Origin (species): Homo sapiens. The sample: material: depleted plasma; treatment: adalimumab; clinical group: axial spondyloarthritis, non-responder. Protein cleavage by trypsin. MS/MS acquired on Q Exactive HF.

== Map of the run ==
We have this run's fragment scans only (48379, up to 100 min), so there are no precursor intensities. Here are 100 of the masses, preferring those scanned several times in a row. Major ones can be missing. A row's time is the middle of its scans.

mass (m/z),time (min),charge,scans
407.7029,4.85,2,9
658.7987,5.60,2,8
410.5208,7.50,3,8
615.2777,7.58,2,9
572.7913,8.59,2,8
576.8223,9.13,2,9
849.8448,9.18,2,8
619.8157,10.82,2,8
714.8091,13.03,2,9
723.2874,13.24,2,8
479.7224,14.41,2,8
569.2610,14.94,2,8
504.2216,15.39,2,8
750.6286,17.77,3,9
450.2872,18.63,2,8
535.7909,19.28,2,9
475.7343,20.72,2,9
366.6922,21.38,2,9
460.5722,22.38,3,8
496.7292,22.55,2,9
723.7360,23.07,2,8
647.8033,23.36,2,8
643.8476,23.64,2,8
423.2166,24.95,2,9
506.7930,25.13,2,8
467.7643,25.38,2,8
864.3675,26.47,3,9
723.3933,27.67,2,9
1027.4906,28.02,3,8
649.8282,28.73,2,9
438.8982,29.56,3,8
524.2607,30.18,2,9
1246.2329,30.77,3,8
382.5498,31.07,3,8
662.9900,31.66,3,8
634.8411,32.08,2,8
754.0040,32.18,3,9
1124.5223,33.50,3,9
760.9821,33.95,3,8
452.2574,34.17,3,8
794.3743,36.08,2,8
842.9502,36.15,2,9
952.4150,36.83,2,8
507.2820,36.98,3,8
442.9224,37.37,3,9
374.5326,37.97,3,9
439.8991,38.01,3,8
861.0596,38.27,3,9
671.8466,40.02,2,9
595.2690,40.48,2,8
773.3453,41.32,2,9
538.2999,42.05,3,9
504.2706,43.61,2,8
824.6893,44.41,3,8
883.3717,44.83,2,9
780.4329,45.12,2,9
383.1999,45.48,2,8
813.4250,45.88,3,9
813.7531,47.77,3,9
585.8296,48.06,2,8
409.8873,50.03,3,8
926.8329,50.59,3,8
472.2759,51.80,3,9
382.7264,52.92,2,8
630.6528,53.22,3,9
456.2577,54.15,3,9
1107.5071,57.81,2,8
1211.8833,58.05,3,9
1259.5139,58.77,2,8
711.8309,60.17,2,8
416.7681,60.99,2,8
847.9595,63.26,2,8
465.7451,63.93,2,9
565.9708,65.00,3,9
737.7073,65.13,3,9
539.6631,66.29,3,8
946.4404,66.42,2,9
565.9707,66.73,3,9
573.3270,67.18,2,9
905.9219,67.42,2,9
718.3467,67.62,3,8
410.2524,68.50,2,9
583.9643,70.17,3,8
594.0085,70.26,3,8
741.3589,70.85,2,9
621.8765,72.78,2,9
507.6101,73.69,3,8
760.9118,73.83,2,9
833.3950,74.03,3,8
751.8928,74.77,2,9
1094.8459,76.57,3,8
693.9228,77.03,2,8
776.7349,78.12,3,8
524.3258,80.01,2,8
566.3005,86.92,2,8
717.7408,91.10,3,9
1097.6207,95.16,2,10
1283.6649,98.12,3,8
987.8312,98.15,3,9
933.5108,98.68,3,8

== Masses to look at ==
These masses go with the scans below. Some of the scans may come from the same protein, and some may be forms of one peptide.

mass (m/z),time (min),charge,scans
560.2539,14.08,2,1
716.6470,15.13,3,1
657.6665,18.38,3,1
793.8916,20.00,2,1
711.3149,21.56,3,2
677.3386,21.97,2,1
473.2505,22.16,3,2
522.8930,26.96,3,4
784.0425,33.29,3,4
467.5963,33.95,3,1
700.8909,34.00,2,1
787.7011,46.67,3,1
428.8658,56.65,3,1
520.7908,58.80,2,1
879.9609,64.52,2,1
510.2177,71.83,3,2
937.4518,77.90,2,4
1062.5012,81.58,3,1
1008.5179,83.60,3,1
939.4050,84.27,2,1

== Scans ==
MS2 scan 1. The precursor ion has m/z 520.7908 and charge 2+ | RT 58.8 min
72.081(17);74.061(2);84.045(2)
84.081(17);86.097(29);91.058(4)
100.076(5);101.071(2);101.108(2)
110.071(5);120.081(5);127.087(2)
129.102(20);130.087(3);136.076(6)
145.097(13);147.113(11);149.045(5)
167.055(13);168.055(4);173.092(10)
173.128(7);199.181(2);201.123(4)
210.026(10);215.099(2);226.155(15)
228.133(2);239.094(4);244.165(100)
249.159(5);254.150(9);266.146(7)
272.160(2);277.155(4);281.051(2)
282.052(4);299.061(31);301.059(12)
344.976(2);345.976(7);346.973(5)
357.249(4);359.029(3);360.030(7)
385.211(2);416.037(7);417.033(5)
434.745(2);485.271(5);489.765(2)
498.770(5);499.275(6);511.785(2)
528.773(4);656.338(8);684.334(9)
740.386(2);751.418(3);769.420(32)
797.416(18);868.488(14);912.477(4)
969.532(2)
Sequence: ATGQ(+0.98)KAAPAPK
Match confidence: 35%
Not ruled out: none found
Source protein: Large ribosomal subunit protein eL14 (RPL14, P50914), if the peptide is right
Matched peaks:
72.081(17) (unknown);74.061(2) (immonium T);84.045(2) (unknown)
84.081(17) (immonium K-NH3);86.097(29) (unknown);91.058(4) (unknown)
100.076(5) (unknown);101.071(2) (unknown);101.108(2) (immonium K)
110.071(5) (unknown);120.081(5) (unknown);127.087(2) (unknown)
129.102(20) (y1-H2O);130.087(3) (y1-NH3);136.076(6) (unknown)
145.097(13) (a2);147.113(11) (y1);149.045(5) (unknown)
167.055(13) (unknown);168.055(4) (unknown);173.092(10) (b2)
173.128(7) (unknown);199.181(2) (unknown);201.123(4) (unknown)
210.026(10) (unknown);215.099(2) (unknown);226.155(15) (y2-H2O)
228.133(2) (unknown);239.094(4) (unknown);244.165(100) (y2)
249.159(5) (unknown);254.150(9) (unknown);266.146(7) (unknown)
272.160(2) (unknown);277.155(4) (unknown);281.051(2) (unknown)
282.052(4) (unknown);299.061(31) (unknown);301.059(12) (unknown)
344.976(2) (unknown);345.976(7) (unknown);346.973(5) (unknown)
357.249(4) (unknown);359.029(3) (unknown);360.030(7) (unknown)
385.211(2) (unknown);416.037(7) (unknown);417.033(5) (unknown)
434.745(2) (y9++);485.271(5) (y10++);489.765(2) (unknown)
498.770(5) (unknown);499.275(6) (unknown);511.785(2) (prec-H2O++)
528.773(4) (unknown);656.338(8) (unknown);684.334(9) (unknown)
740.386(2) (unknown);751.418(3) (unknown);769.420(32) (a9)
797.416(18) (b9);868.488(14) (y9);912.477(4) (unknown)
969.532(2) (y10)

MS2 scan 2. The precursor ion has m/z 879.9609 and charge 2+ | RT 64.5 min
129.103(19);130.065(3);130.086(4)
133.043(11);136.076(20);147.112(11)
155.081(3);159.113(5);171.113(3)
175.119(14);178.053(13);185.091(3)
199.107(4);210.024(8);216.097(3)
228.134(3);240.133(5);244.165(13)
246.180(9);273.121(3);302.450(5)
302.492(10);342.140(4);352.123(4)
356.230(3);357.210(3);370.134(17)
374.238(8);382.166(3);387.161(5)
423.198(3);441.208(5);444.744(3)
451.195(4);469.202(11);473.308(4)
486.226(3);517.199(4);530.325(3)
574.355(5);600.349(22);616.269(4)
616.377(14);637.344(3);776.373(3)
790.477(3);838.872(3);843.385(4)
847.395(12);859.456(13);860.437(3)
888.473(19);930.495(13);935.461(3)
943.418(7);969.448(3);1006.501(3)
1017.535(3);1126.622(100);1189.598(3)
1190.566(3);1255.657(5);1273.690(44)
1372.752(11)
Sequence: NGSGAVFPVAGADVQTLR
Match confidence: 90%
Not ruled out: none found
Source protein: Sulfhydryl oxidase 1 (QSOX1, O00391)
Matched peaks:
129.103(19) (unknown);130.065(3) (unknown);130.086(4) (unknown)
133.043(11) (unknown);136.076(20) (unknown);147.112(11) (unknown)
155.081(3) (unknown);159.113(5) (unknown);171.113(3) (AV internal)
175.119(14) (y1);178.053(13) (unknown);185.091(3) (unknown)
199.107(4) (unknown);210.024(8) (unknown);216.097(3) (SGA internal)
228.134(3) (VQ internal);240.133(5) (unknown);244.165(13) (unknown)
246.180(9) (unknown);273.121(3) (GSGA internal);302.450(5) (unknown)
302.492(10) (unknown);342.140(4) (unknown);352.123(4) (unknown)
356.230(3) (unknown);357.210(3) (unknown);370.134(17) (b5-NH3)
374.238(8) (unknown);382.166(3) (unknown);387.161(5) (b5)
423.198(3) (unknown);441.208(5) (unknown);444.744(3) (unknown)
451.195(4) (unknown);469.202(11) (b6-NH3);473.308(4) (unknown)
486.226(3) (b6);517.199(4) (unknown);530.325(3) (unknown)
574.355(5) (unknown);600.349(22) (unknown);616.269(4) (b7-NH3)
616.377(14) (y5);637.344(3) (y12++);776.373(3) (unknown)
790.477(3) (unknown);838.872(3) (unknown);843.385(4) (unknown)
847.395(12) (unknown);859.456(13) (y8);860.437(3) (unknown)
888.473(19) (unknown);930.495(13) (y9);935.461(3) (unknown)
943.418(7) (unknown);969.448(3) (unknown);1006.501(3) (unknown)
1017.535(3) (unknown);1126.622(100) (y11);1189.598(3) (unknown)
1190.566(3) (unknown);1255.657(5) (y12-H2O);1273.690(44) (y12)
1372.752(11) (y13)

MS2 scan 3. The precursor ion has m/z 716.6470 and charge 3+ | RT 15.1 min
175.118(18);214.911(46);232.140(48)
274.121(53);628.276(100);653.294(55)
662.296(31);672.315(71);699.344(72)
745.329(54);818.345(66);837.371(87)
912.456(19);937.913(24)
Sequence: LC(+57.02)NSPSPQM(+15.99)NGKPC(+57.02)EGEAR
Match confidence: 40%
Not ruled out: none found
Source protein: Thrombospondin-1 (THBS1, P07996), if the peptide is right
Matched peaks:
175.118(18) (y1);214.911(46) (unknown);232.140(48) (unknown)
274.121(53) (b2);628.276(100) (unknown);653.294(55) (unknown)
662.296(31) (unknown);672.315(71) (PQM(+15.99)NGK internal);699.344(72) (unknown)
745.329(54) (y13++);818.345(66) (y7);837.371(87) (y15++)
912.456(19) (unknown);937.913(24) (y17++)

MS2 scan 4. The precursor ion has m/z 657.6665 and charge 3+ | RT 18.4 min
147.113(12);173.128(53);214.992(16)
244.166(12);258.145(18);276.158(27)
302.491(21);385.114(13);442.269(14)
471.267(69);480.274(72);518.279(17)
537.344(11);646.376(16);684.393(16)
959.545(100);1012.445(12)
Sequence: unidentified

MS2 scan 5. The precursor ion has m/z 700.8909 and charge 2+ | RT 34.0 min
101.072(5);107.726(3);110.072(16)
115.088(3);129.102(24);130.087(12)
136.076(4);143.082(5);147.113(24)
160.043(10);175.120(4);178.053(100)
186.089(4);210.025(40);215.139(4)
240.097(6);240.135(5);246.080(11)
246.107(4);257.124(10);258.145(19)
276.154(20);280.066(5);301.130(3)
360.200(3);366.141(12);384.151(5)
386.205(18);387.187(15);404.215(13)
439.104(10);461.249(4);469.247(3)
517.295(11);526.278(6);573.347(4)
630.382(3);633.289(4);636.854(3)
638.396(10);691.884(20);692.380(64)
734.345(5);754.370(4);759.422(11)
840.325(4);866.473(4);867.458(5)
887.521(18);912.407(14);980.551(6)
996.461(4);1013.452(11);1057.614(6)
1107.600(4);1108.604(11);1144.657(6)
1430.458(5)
Sequence: QGASGIKEIIQEK
Match confidence: 99%
Not ruled out: none found
Source protein: Vitamin K-dependent protein S (PROS1, P07225)
Matched peaks:
101.072(5) (a1);107.726(3) (unknown);110.072(16) (unknown)
115.088(3) (unknown);129.102(24) (y1-H2O);130.087(12) (y1-NH3)
136.076(4) (unknown);143.082(5) (unknown);147.113(24) (y1)
160.043(10) (unknown);175.120(4) (unknown);178.053(100) (unknown)
186.089(4) (b2);210.025(40) (unknown);215.139(4) (unknown)
240.097(6) (b3-NH3);240.135(5) (unknown);246.080(11) (unknown)
246.107(4) (unknown);257.124(10) (b3);258.145(19) (y2-H2O)
276.154(20) (y2);280.066(5) (unknown);301.130(3) (unknown)
360.200(3) (unknown);366.141(12) (unknown);384.151(5) (b5-NH3)
386.205(18) (b8++);387.187(15) (y3-NH3);404.215(13) (y3)
439.104(10) (unknown);461.249(4) (unknown);469.247(3) (unknown)
517.295(11) (y4);526.278(6) (unknown);573.347(4) (unknown)
630.382(3) (y5);633.289(4) (unknown);636.854(3) (y12++)
638.396(10) (unknown);691.884(20) (prec-H2O++);692.380(64) (prec-NH3++)
734.345(5) (unknown);754.370(4) (b8-NH3);759.422(11) (y6)
840.325(4) (unknown);866.473(4) (b9-H2O);867.458(5) (b9-NH3)
887.521(18) (y7);912.407(14) (unknown);980.551(6) (b10-NH3)
996.461(4) (unknown);1013.452(11) (unknown);1057.614(6) (y9)
1107.600(4) (b11-H2O);1108.604(11) (b11-NH3);1144.657(6) (y10)
1430.458(5) (unknown)

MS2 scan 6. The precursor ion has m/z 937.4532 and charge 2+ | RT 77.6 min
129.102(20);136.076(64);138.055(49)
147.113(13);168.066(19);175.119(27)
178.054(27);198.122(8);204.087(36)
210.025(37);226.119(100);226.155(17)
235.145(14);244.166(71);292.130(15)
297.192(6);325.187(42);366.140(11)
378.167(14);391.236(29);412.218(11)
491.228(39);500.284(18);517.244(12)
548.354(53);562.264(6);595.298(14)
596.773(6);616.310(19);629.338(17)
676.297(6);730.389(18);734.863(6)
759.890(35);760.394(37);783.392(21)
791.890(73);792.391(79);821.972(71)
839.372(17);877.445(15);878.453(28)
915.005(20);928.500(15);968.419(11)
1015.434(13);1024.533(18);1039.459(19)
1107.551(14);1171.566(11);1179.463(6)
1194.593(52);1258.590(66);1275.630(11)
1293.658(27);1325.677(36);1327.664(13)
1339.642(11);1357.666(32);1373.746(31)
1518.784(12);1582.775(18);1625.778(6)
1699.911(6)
Sequence: SGFPQVSM(+15.99)FFTHTFPK
Match confidence: 99%
Not ruled out: none found
Source protein: Histidine-rich glycoprotein (HRG, P04196)
Matched peaks:
129.102(20) (y1-H2O);136.076(64) (unknown);138.055(49) (unknown)
147.113(13) (y1);168.066(19) (unknown);175.119(27) (unknown)
178.054(27) (unknown);198.122(8) (unknown);204.087(36) (unknown)
210.025(37) (unknown);226.119(100) (unknown);226.155(17) (y2-H2O)
235.145(14) (unknown);244.166(71) (y2);292.130(15) (b3)
297.192(6) (unknown);325.187(42) (PQV internal);366.140(11) (unknown)
378.167(14) (unknown);391.236(29) (y3);412.218(11) (PQVS internal)
491.228(39) (unknown);500.284(18) (unknown);517.244(12) (b5)
548.354(53) (unknown);562.264(6) (unknown);595.298(14) (unknown)
596.773(6) (unknown);616.310(19) (b6);629.338(17) (y5)
676.297(6) (unknown);730.389(18) (y6);734.863(6) (unknown)
759.890(35) (y13-CH4SO++);760.394(37) (y13-CH4SO++ isotope);783.392(21) (unknown)
791.890(73) (y13++);792.391(79) (y13++ isotope);821.972(71) (unknown)
839.372(17) (unknown);877.445(15) (unknown);878.453(28) (unknown)
915.005(20) (unknown);928.500(15) (unknown);968.419(11) (unknown)
1015.434(13) (unknown);1024.533(18) (y8);1039.459(19) (unknown)
1107.551(14) (unknown);1171.566(11) (y9);1179.463(6) (unknown)
1194.593(52) (y10-CH4SO);1258.590(66) (y10);1275.630(11) (unknown)
1293.658(27) (y11-CH4SO);1325.677(36) (unknown);1327.664(13) (unknown)
1339.642(11) (y11-H2O);1357.666(32) (y11);1373.746(31) (unknown)
1518.784(12) (y13-CH4SO);1582.775(18) (y13);1625.778(6) (unknown)
1699.911(6) (unknown)

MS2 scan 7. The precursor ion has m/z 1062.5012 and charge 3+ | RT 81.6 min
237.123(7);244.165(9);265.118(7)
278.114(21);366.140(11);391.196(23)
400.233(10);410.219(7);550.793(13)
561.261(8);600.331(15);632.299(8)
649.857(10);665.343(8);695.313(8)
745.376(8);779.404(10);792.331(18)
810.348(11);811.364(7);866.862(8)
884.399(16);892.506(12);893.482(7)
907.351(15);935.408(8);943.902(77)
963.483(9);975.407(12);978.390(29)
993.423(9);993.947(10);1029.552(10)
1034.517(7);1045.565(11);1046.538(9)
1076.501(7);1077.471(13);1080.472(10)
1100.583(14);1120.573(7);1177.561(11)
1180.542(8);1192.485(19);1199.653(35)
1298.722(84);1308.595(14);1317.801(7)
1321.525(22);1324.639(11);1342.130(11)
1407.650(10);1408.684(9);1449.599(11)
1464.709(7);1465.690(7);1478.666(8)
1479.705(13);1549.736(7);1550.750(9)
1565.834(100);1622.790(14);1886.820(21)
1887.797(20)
Sequence: GTELQHLLHAVVPGPWQEDVADAEEC(+57.02)AGR as its M+1 isotope
Match confidence: 90%
Not ruled out: none found
Source protein: Hepatocyte growth factor-like protein (MST1, P26927) (or a close relative)
Matched peaks:
237.123(7) (unknown);244.165(9) (unknown);265.118(7) (unknown)
278.114(21) (unknown);366.140(11) (unknown);391.196(23) (unknown)
400.233(10) (unknown);410.219(7) (unknown);550.793(13) (b10++)
561.261(8) (unknown);600.331(15) (b11++);632.299(8) (unknown)
649.857(10) (b12++);665.343(8) (unknown);695.313(8) (PGPWQE internal)
745.376(8) (unknown);779.404(10) (b7);792.331(18) (y7)
810.348(11) (unknown);811.364(7) (unknown);866.862(8) (y15++)
884.399(16) (unknown);892.506(12) (b8);893.482(7) (unknown)
907.351(15) (y8);935.408(8) (unknown);943.902(77) (y17++)
963.483(9) (unknown);975.407(12) (unknown);978.390(29) (y9)
993.423(9) (y18++);993.947(10) (unknown);1029.552(10) (b9)
1034.517(7) (unknown);1045.565(11) (unknown);1046.538(9) (unknown)
1076.501(7) (unknown);1077.471(13) (y10);1080.472(10) (unknown)
1100.583(14) (b10);1120.573(7) (unknown);1177.561(11) (unknown)
1180.542(8) (unknown);1192.485(19) (y11);1199.653(35) (b11)
1298.722(84) (b12);1308.595(14) (unknown);1317.801(7) (unknown)
1321.525(22) (y12);1324.639(11) (unknown);1342.130(11) (unknown)
1407.650(10) (unknown);1408.684(9) (unknown);1449.599(11) (y13)
1464.709(7) (unknown);1465.690(7) (unknown);1478.666(8) (unknown)
1479.705(13) (unknown);1549.736(7) (unknown);1550.750(9) (unknown)
1565.834(100) (unknown);1622.790(14) (unknown);1886.820(21) (y17)
1887.797(20) (unknown)

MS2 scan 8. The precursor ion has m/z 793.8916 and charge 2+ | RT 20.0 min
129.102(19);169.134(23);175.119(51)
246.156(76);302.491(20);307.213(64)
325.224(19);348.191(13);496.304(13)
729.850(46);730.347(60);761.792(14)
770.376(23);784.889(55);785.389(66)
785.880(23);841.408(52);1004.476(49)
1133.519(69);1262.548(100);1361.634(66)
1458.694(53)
Sequence: KPVEEYANC(+57.02)HLAR
Match confidence: 99%
Not ruled out: none found
Source protein: Serotransferrin (TF, P02787)
Matched peaks:
129.102(19) (unknown);169.134(23) (unknown);175.119(51) (y1)
246.156(76) (y2);302.491(20) (unknown);307.213(64) (b3-H2O)
325.224(19) (b3);348.191(13) (unknown);496.304(13) (y4)
729.850(46) (y12++);730.347(60) (y12++ isotope);761.792(14) (unknown)
770.376(23) (y6);784.889(55) (prec-H2O++);785.389(66) (prec-NH3++)
785.880(23) (unknown);841.408(52) (y7);1004.476(49) (y8)
1133.519(69) (y9);1262.548(100) (y10);1361.634(66) (y11)
1458.694(53) (y12)

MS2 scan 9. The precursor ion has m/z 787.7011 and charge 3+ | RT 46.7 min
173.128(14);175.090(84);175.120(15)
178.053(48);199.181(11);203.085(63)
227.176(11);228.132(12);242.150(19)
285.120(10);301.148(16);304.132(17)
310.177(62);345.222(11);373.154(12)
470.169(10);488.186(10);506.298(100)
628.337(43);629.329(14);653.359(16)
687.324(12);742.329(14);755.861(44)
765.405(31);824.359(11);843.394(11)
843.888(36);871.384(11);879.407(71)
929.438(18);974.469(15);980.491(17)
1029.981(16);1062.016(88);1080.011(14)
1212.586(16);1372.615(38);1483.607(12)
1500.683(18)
Sequence: AMTSNVASVQC(+57.02)DNSDKFPVYK
Match confidence: 99%
Not ruled out: none found
Source protein: Platelet glycoprotein Ib alpha chain (GP1BA, P07359)
Matched peaks:
173.128(14) (unknown);175.090(84) (a2);175.120(15) (unknown)
178.053(48) (unknown);199.181(11) (unknown);203.085(63) (b2)
227.176(11) (unknown);228.132(12) (VQ internal);242.150(19) (unknown)
285.120(10) (unknown);301.148(16) (SNV internal);304.132(17) (b3)
310.177(62) (y2);345.222(11) (unknown);373.154(12) (b4-H2O)
470.169(10) (unknown);488.186(10) (b5-NH3);506.298(100) (y4)
628.337(43) (unknown);629.329(14) (unknown);653.359(16) (y5)
687.324(12) (unknown);742.329(14) (y12-NH3++);755.861(44) (unknown)
765.405(31) (unknown);824.359(11) (unknown);843.394(11) (b9-H2O)
843.888(36) (y14++);871.384(11) (unknown);879.407(71) (y15++)
929.438(18) (unknown);974.469(15) (unknown);980.491(17) (unknown)
1029.981(16) (unknown);1062.016(88) (unknown);1080.011(14) (y19++)
1212.586(16) (y10);1372.615(38) (y11);1483.607(12) (unknown)
1500.683(18) (y12)

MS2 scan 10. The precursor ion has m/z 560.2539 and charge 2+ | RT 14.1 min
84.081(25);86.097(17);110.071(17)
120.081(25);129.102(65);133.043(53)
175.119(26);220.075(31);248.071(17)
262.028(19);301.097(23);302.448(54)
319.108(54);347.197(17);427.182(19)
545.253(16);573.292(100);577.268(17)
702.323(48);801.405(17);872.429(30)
Sequence: C(+57.02)SAVEPEAEK
Match confidence: 99%
Not ruled out: none found
Source protein: Histidine-rich glycoprotein (HRG, P04196)
Matched peaks:
84.081(25) (immonium K-NH3);86.097(17) (unknown);110.071(17) (unknown)
120.081(25) (unknown);129.102(65) (y1-H2O);133.043(53) (a1)
175.119(26) (unknown);220.075(31) (a2);248.071(17) (b2)
262.028(19) (unknown);301.097(23) (b3-H2O);302.448(54) (unknown)
319.108(54) (b3);347.197(17) (y3);427.182(19) (EPEA internal)
545.253(16) (unknown);573.292(100) (y5);577.268(17) (unknown)
702.323(48) (y6);801.405(17) (y7);872.429(30) (y8)

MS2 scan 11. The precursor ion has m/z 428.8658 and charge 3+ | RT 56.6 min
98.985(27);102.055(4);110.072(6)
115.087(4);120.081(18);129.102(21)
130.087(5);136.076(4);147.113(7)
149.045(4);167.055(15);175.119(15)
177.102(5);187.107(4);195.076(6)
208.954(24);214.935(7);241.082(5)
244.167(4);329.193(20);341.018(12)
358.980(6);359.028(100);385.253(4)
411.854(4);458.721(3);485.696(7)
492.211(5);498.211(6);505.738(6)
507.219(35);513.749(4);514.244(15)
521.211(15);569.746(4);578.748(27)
Sequence: no reliable match

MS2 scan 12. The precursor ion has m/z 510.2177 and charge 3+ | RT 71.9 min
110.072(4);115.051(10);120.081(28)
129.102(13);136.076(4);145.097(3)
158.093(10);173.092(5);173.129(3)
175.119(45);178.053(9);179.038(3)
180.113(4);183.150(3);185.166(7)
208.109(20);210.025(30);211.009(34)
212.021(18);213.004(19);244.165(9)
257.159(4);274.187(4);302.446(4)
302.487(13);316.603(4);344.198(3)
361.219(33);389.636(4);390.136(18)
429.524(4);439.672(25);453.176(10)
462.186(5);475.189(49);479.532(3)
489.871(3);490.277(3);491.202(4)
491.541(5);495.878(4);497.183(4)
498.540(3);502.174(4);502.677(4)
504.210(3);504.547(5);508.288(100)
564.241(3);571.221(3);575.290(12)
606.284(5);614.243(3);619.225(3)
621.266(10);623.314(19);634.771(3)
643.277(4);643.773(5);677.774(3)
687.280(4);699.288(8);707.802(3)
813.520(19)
Sequence: GGEGTGYFVDFSVR with a calcium ion in place of two protons (+37.947 Da) (unlocalised)
Match confidence: 90%
Not ruled out: none found
Source protein: Histidine-rich glycoprotein (HRG, P04196)
Matched peaks:
110.072(4) (unknown);115.051(10) (b2);120.081(28) (immonium F)
129.102(13) (unknown);136.076(4) (immonium Y);145.097(3) (unknown)
158.093(10) (y1-NH3);173.092(5) (unknown);173.129(3) (unknown)
175.119(45) (y1);178.053(9) (unknown);179.038(3) (unknown)
180.113(4) (unknown);183.150(3) (unknown);185.166(7) (unknown)
208.109(20) (unknown);210.025(30) (unknown);211.009(34) (unknown)
212.021(18) (unknown);213.004(19) (unknown);244.165(9) (unknown)
257.159(4) (y2-NH3);274.187(4) (y2);302.446(4) (unknown)
302.487(13) (unknown);316.603(4) (unknown);344.198(3) (unknown)
361.219(33) (y3);389.636(4) (unknown);390.136(18) (unknown)
429.524(4) (unknown);439.672(25) (unknown);453.176(10) (unknown)
462.186(5) (unknown);475.189(49) (unknown);479.532(3) (unknown)
489.871(3) (unknown);490.277(3) (y4-H2O);491.202(4) (unknown)
491.541(5) (unknown);495.878(4) (unknown);497.183(4) (unknown)
498.540(3) (unknown);502.174(4) (unknown);502.677(4) (unknown)
504.210(3) (prec-H2O+++);504.547(5) (prec-NH3+++);508.288(100) (y4)
564.241(3) (y9++);571.221(3) (unknown);575.290(12) (unknown)
606.284(5) (unknown);614.243(3) (unknown);619.225(3) (unknown)
621.266(10) (unknown);623.314(19) (unknown);634.771(3) (y11-NH3++)
643.277(4) (y11++);643.773(5) (y11++ isotope);677.774(3) (unknown)
687.280(4) (unknown);699.288(8) (y12-NH3++);707.802(3) (y12++)
813.520(19) (unknown)

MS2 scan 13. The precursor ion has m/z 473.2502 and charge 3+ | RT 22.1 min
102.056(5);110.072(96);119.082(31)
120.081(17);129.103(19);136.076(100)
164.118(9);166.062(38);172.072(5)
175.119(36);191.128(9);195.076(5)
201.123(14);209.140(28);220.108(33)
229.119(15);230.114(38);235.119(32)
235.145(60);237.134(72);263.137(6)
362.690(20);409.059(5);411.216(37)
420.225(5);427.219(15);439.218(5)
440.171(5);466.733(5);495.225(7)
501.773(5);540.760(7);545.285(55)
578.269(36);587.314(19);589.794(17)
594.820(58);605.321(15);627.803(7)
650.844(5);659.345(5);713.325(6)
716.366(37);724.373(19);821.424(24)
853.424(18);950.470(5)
Sequence: TQVSTQAEQ(+0.98)LRR
Match confidence: 40%
Not ruled out: TQVSTQ(+0.98)AEQLRR 40%
Localization is not certain.
Source protein: Apolipoprotein A-IV (APOA4, P06727), if the peptide is right
Matched peaks, assuming the first:
102.056(5) (immonium E);110.072(96) (unknown);119.082(31) (unknown)
120.081(17) (unknown);129.103(19) (unknown);136.076(100) (unknown)
164.118(9) (unknown);166.062(38) (unknown);172.072(5) (unknown)
175.119(36) (y1);191.128(9) (unknown);195.076(5) (unknown)
201.123(14) (unknown);209.140(28) (unknown);220.108(33) (unknown)
229.119(15) (unknown);230.114(38) (b2);235.119(32) (unknown)
235.145(60) (unknown);237.134(72) (unknown);263.137(6) (unknown)
362.690(20) (unknown);409.059(5) (unknown);411.216(37) (unknown)
420.225(5) (unknown);427.219(15) (unknown);439.218(5) (unknown)
440.171(5) (unknown);466.733(5) (unknown);495.225(7) (unknown)
501.773(5) (y8++);540.760(7) (unknown);545.285(55) (y9++)
578.269(36) (unknown);587.314(19) (unknown);589.794(17) (unknown)
594.820(58) (y10++);605.321(15) (unknown);627.803(7) (unknown)
650.844(5) (unknown);659.345(5) (unknown);713.325(6) (unknown)
716.366(37) (b7);724.373(19) (unknown);821.424(24) (unknown)
853.424(18) (unknown);950.470(5) (unknown)

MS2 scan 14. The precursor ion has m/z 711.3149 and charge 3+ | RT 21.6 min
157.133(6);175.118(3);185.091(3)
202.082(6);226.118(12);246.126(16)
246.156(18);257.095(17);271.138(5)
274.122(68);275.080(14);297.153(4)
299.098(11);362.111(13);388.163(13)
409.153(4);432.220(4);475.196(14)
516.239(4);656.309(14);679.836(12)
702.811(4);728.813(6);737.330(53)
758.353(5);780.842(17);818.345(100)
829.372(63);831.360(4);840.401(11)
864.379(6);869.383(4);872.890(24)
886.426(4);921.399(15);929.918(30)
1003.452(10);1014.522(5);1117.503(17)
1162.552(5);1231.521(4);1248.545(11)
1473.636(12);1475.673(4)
Sequence: LC(+57.02)NSPSPQMNGKPC(+57.02)EGEAR
Match confidence: 99%
Not ruled out: none found
Source protein: Thrombospondin-1 (THBS1, P07996)
Matched peaks:
157.133(6) (unknown);175.118(3) (y1);185.091(3) (SP internal)
202.082(6) (NS internal);226.118(12) (PQ internal);246.126(16) (a2)
246.156(18) (y2);257.095(17) (unknown);271.138(5) (unknown)
274.122(68) (b2);275.080(14) (C(+57.02)N internal);297.153(4) (unknown)
299.098(11) (unknown);362.111(13) (C(+57.02)NS internal);388.163(13) (b3)
409.153(4) (unknown);432.220(4) (y4);475.196(14) (b4)
516.239(4) (unknown);656.309(14) (unknown);679.836(12) (unknown)
702.811(4) (unknown);728.813(6) (y13-NH3++);737.330(53) (y13++)
758.353(5) (unknown);780.842(17) (y14++);818.345(100) (y7)
829.372(63) (y15++);831.360(4) (unknown);840.401(11) (unknown)
864.379(6) (y16-NH3++);869.383(4) (unknown);872.890(24) (y16++)
886.426(4) (unknown);921.399(15) (y17-NH3++);929.918(30) (y17++)
1003.452(10) (y9);1014.522(5) (unknown);1117.503(17) (y10)
1162.552(5) (unknown);1231.521(4) (y11-NH3);1248.545(11) (y11)
1473.636(12) (unknown);1475.673(4) (unknown)

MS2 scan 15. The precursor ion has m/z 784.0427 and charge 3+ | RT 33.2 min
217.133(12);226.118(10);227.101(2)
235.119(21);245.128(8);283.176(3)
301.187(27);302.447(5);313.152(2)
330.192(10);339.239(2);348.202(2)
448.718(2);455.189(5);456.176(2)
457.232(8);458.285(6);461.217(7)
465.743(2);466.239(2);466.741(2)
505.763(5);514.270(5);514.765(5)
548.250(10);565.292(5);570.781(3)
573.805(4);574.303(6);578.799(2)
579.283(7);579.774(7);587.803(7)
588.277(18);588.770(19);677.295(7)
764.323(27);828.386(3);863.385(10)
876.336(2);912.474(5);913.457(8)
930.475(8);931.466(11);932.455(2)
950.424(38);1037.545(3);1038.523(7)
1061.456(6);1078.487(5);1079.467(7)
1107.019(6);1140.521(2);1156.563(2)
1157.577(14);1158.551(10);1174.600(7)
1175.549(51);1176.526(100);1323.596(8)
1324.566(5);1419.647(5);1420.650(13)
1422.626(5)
Sequence: HPLKPDNQPFPQ(+0.98)SVSESC(+57.02)PGK
Match confidence: 98%
Not ruled out: none found
Source protein: Histidine-rich glycoprotein (HRG, P04196)
Matched peaks:
217.133(12) (PF-CO internal);226.118(10) (QP internal);227.101(2) (PQ(+0.98) internal)
235.119(21) (b2);245.128(8) (PF internal);283.176(3) (y3-H2O)
301.187(27) (y3);302.447(5) (unknown);313.152(2) (unknown)
330.192(10) (b3-H2O);339.239(2) (PLK internal);348.202(2) (b3)
448.718(2) (unknown);455.189(5) (PDNQ internal);456.176(2) (unknown)
457.232(8) (b8-NH3++);458.285(6) (b4-H2O);461.217(7) (y4)
465.743(2) (b8++);466.239(2) (unknown);466.741(2) (unknown)
505.763(5) (b9-NH3++);514.270(5) (b9++);514.765(5) (unknown)
548.250(10) (y5);565.292(5) (unknown);570.781(3) (unknown)
573.805(4) (unknown);574.303(6) (unknown);578.799(2) (b10-H2O++)
579.283(7) (b10-NH3++);579.774(7) (unknown);587.803(7) (b10++)
588.277(18) (unknown);588.770(19) (y11++);677.295(7) (y6)
764.323(27) (y7);828.386(3) (unknown);863.385(10) (y8)
876.336(2) (unknown);912.474(5) (b8-H2O);913.457(8) (b8-NH3)
930.475(8) (b8);931.466(11) (unknown);932.455(2) (unknown)
950.424(38) (y9);1037.545(3) (unknown);1038.523(7) (unknown)
1061.456(6) (y10-H2O);1078.487(5) (unknown);1079.467(7) (y10)
1107.019(6) (y20++);1140.521(2) (unknown);1156.563(2) (unknown)
1157.577(14) (b10-NH3);1158.551(10) (unknown);1174.600(7) (b10)
1175.549(51) (unknown);1176.526(100) (y11);1323.596(8) (y12)
1324.566(5) (unknown);1419.647(5) (unknown);1420.650(13) (y13)
1422.626(5) (unknown)

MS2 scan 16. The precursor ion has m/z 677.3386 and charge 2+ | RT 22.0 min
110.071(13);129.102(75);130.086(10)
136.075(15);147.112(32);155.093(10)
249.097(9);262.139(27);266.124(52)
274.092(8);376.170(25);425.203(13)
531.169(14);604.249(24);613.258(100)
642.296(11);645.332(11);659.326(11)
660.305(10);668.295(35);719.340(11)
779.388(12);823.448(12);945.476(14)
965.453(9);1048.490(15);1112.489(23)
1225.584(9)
Sequence: KIM(+15.99)ADSGPIYDK
Match confidence: 99%
Not ruled out: none found
Source protein: Thrombospondin-1 (THBS1, P07996)
Matched peaks:
110.071(13) (unknown);129.102(75) (y1-H2O);130.086(10) (y1-NH3)
136.075(15) (immonium Y);147.112(32) (y1);155.093(10) (unknown)
249.097(9) (unknown);262.139(27) (y2);266.124(52) (unknown)
274.092(8) (unknown);376.170(25) (unknown);425.203(13) (y3)
531.169(14) (unknown);604.249(24) (unknown);613.258(100) (unknown)
642.296(11) (unknown);645.332(11) (unknown);659.326(11) (unknown)
660.305(10) (unknown);668.295(35) (unknown);719.340(11) (b7)
779.388(12) (y7);823.448(12) (unknown);945.476(14) (unknown)
965.453(9) (y9);1048.490(15) (y10-CH4SO);1112.489(23) (y10)
1225.584(9) (y11)

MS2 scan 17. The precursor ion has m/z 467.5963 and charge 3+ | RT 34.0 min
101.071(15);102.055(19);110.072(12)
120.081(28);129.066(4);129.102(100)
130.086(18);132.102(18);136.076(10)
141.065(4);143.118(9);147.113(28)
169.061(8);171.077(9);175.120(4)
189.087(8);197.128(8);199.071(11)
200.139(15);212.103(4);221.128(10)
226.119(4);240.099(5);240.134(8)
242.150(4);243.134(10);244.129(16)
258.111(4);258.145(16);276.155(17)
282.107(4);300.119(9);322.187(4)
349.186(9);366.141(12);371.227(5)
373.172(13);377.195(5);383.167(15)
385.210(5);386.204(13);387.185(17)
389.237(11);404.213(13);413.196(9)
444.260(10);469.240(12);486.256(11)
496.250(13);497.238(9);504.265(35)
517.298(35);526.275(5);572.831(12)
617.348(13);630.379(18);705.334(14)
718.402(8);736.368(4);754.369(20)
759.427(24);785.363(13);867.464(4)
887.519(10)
Same neutral mass as scan 5, at another charge and at about the same time. Recurring here: that scan's b8++, y1, y2, y3, y4, y5, y6 and y7.
Sequence: QGASGIKEIIQEK
Match confidence: 99%
Not ruled out: none found
Source protein: Vitamin K-dependent protein S (PROS1, P07225)
Matched peaks:
101.071(15) (a1);102.055(19) (immonium E);110.072(12) (unknown)
120.081(28) (unknown);129.066(4) (unknown);129.102(100) (y1-H2O)
130.086(18) (y1-NH3);132.102(18) (unknown);136.076(10) (unknown)
141.065(4) (unknown);143.118(9) (unknown);147.113(28) (y1)
169.061(8) (b2-NH3);171.077(9) (unknown);175.120(4) (unknown)
189.087(8) (unknown);197.128(8) (unknown);199.071(11) (unknown)
200.139(15) (unknown);212.103(4) (unknown);221.128(10) (unknown)
226.119(4) (unknown);240.099(5) (b3-NH3);240.134(8) (unknown)
242.150(4) (unknown);243.134(10) (unknown);244.129(16) (unknown)
258.111(4) (unknown);258.145(16) (y2-H2O);276.155(17) (y2)
282.107(4) (unknown);300.119(9) (unknown);322.187(4) (unknown)
349.186(9) (unknown);366.141(12) (unknown);371.227(5) (IKE internal)
373.172(13) (unknown);377.195(5) (b8-H2O++);383.167(15) (b5-H2O)
385.210(5) (unknown);386.204(13) (b8++);387.185(17) (y3-NH3)
389.237(11) (unknown);404.213(13) (y3);413.196(9) (unknown)
444.260(10) (y7++);469.240(12) (unknown);486.256(11) (unknown)
496.250(13) (b6-H2O);497.238(9) (b6-NH3);504.265(35) (unknown)
517.298(35) (y4);526.275(5) (unknown);572.831(12) (y10++)
617.348(13) (unknown);630.379(18) (y5);705.334(14) (unknown)
718.402(8) (unknown);736.368(4) (unknown);754.369(20) (b8-NH3)
759.427(24) (y6);785.363(13) (unknown);867.464(4) (b9-NH3)
887.519(10) (y7)

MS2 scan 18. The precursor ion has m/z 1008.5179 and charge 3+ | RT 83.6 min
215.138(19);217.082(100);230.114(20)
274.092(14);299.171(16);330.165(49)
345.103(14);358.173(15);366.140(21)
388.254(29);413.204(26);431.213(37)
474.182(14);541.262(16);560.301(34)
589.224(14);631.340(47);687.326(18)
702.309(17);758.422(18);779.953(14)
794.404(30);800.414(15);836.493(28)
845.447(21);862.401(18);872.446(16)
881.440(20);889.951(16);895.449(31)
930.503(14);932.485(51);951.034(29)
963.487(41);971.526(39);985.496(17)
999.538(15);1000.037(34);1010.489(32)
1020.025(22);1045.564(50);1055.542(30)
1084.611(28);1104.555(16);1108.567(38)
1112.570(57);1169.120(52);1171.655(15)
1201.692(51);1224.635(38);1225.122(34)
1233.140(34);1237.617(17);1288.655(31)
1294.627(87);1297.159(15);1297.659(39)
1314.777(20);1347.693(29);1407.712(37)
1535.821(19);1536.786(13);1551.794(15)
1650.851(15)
Sequence: SELTQQLNALFQDKLGEVNTYAGDLQK
Match confidence: 99%
Not ruled out: none found
Source protein: Apolipoprotein A-IV (APOA4, P06727)
Matched peaks:
215.138(19) (LT internal);217.082(100) (b2);230.114(20) (TQ internal)
274.092(14) (unknown);299.171(16) (LNA internal);330.165(49) (b3)
345.103(14) (unknown);358.173(15) (TQQ internal);366.140(21) (unknown)
388.254(29) (y3);413.204(26) (b4-H2O);431.213(37) (b4)
474.182(14) (unknown);541.262(16) (b5-H2O);560.301(34) (y5)
589.224(14) (unknown);631.340(47) (y6);687.326(18) (b6)
702.309(17) (unknown);758.422(18) (unknown);779.953(14) (unknown)
794.404(30) (y7);800.414(15) (b7);836.493(28) (unknown)
845.447(21) (unknown);862.401(18) (unknown);872.446(16) (unknown)
881.440(20) (y16-NH3++);889.951(16) (y16++);895.449(31) (y8)
930.503(14) (unknown);932.485(51) (unknown);951.034(29) (unknown)
963.487(41) (y17++);971.526(39) (unknown);985.496(17) (b9)
999.538(15) (unknown);1000.037(34) (unknown);1010.489(32) (unknown)
1020.025(22) (y18++);1045.564(50) (unknown);1055.542(30) (y19++)
1084.611(28) (unknown);1104.555(16) (unknown);1108.567(38) (y10)
1112.570(57) (y20++);1169.120(52) (y21++);1171.655(15) (unknown)
1201.692(51) (unknown);1224.635(38) (y22-NH3++);1225.122(34) (unknown)
1233.140(34) (y22++);1237.617(17) (y11);1288.655(31) (y23-NH3++)
1294.627(87) (y12);1297.159(15) (y23++);1297.659(39) (y23++ isotope)
1314.777(20) (unknown);1347.693(29) (y24++);1407.712(37) (y13)
1535.821(19) (y14);1536.786(13) (unknown);1551.794(15) (unknown)
1650.851(15) (y15)

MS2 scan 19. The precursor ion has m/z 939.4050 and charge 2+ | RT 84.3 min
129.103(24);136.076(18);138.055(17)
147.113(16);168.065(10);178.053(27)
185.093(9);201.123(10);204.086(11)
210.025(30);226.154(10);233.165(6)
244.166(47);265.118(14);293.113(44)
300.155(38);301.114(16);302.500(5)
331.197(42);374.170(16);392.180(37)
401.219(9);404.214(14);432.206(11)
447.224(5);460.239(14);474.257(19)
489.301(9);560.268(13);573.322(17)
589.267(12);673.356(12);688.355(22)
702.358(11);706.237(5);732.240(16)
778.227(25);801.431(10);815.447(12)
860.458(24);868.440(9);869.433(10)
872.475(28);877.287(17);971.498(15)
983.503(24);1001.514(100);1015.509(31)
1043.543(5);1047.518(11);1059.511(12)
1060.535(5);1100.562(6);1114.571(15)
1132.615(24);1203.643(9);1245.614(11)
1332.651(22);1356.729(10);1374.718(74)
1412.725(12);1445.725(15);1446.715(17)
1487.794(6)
Sequence: no peptide assigned

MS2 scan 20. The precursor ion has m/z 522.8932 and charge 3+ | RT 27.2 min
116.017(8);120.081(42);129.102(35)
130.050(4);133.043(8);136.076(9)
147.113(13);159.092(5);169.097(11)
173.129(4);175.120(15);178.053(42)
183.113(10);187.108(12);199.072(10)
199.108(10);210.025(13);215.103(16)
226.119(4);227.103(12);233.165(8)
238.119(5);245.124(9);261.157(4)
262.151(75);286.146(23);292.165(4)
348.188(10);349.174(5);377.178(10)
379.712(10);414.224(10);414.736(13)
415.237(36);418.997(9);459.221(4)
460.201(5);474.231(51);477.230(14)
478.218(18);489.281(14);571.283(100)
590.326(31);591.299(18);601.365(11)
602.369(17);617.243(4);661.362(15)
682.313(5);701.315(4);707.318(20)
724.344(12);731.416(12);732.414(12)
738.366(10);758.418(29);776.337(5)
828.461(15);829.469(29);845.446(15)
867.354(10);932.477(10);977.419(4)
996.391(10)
Sequence: KYWNDC(+57.02)EPPDSR
Match confidence: 99%
Not ruled out: none found
Source protein: Histidine-rich glycoprotein (HRG, P04196)
Matched peaks:
116.017(8) (unknown);120.081(42) (unknown);129.102(35) (unknown)
130.050(4) (unknown);133.043(8) (immonium C(cam));136.076(9) (immonium Y)
147.113(13) (unknown);159.092(5) (immonium W);169.097(11) (unknown)
173.129(4) (unknown);175.120(15) (y1);178.053(42) (unknown)
183.113(10) (unknown);187.108(12) (unknown);199.072(10) (unknown)
199.108(10) (unknown);210.025(13) (unknown);215.103(16) (unknown)
226.119(4) (unknown);227.103(12) (unknown);233.165(8) (unknown)
238.119(5) (unknown);245.124(9) (y2-NH3);261.157(4) (unknown)
262.151(75) (y2);286.146(23) (y5++);292.165(4) (b2)
348.188(10) (unknown);349.174(5) (unknown);377.178(10) (y3)
379.712(10) (unknown);414.224(10) (unknown);414.736(13) (unknown)
415.237(36) (unknown);418.997(9) (unknown);459.221(4) (unknown)
460.201(5) (unknown);474.231(51) (y4);477.230(14) (unknown)
478.218(18) (unknown);489.281(14) (unknown);571.283(100) (y5)
590.326(31) (unknown);591.299(18) (unknown);601.365(11) (unknown)
602.369(17) (unknown);617.243(4) (unknown);661.362(15) (unknown)
682.313(5) (y6-H2O);701.315(4) (unknown);707.318(20) (b5)
724.344(12) (unknown);731.416(12) (unknown);732.414(12) (unknown)
738.366(10) (unknown);758.418(29) (unknown);776.337(5) (unknown)
828.461(15) (unknown);829.469(29) (unknown);845.446(15) (unknown)
867.354(10) (b6);932.477(10) (unknown);977.419(4) (unknown)
996.391(10) (b7)

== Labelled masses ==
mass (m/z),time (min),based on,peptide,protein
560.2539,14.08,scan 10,C(+57.02)SAVEPEAEK,HRG
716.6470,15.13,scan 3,LC(+57.02)NSPSPQM(+15.99)NGKPC(+57.02)EGEAR (only a guess),"THBS1, if the peptide is right"
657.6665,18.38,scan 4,unknown,-
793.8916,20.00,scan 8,KPVEEYANC(+57.02)HLAR,TF
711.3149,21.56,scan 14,LC(+57.02)NSPSPQMNGKPC(+57.02)EGEAR,THBS1
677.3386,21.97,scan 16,KIM(+15.99)ADSGPIYDK,THBS1
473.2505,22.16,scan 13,TQVSTQAEQ(+0.98)LRR (only a guess),"APOA4, if the peptide is right"
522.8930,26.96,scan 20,KYWNDC(+57.02)EPPDSR,HRG
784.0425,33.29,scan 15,HPLKPDNQPFPQ(+0.98)SVSESC(+57.02)PGK,HRG
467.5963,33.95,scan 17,QGASGIKEIIQEK,PROS1
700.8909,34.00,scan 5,QGASGIKEIIQEK,PROS1
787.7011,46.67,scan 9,AMTSNVASVQC(+57.02)DNSDKFPVYK,GP1BA
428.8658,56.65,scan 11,unknown,-
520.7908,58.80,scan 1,ATGQ(+0.98)KAAPAPK (only a guess),"RPL14, if the peptide is right"
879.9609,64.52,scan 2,NGSGAVFPVAGADVQTLR,QSOX1
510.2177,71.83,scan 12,GGEGTGYFVDFSVR with a calcium ion in place of two protons (+37.947 Da) (unlocalised),HRG
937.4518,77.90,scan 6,SGFPQVSM(+15.99)FFTHTFPK,HRG
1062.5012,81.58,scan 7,GTELQHLLHAVVPGPWQEDVADAEEC(+57.02)AGR as its M+1 isotope,MST1 (or a close relative)
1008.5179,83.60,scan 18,SELTQQLNALFQDKLGEVNTYAGDLQK,APOA4
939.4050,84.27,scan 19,unknown,-

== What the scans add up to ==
- Scans 6, 10, 12, 15 and 20: 5 peptides of Histidine-rich glycoprotein (HRG, P04196). These scans cover residues 24-33, 84-95, 188-201, 487-507 and 510-525 of its 525 residues.
- Scans 14 and 16: 2 peptides of Thrombospondin-1 (THBS1, P07996). These scans cover residues 461-479 and 1130-1141 of its 1170 residues. Scan 3 may belong here too.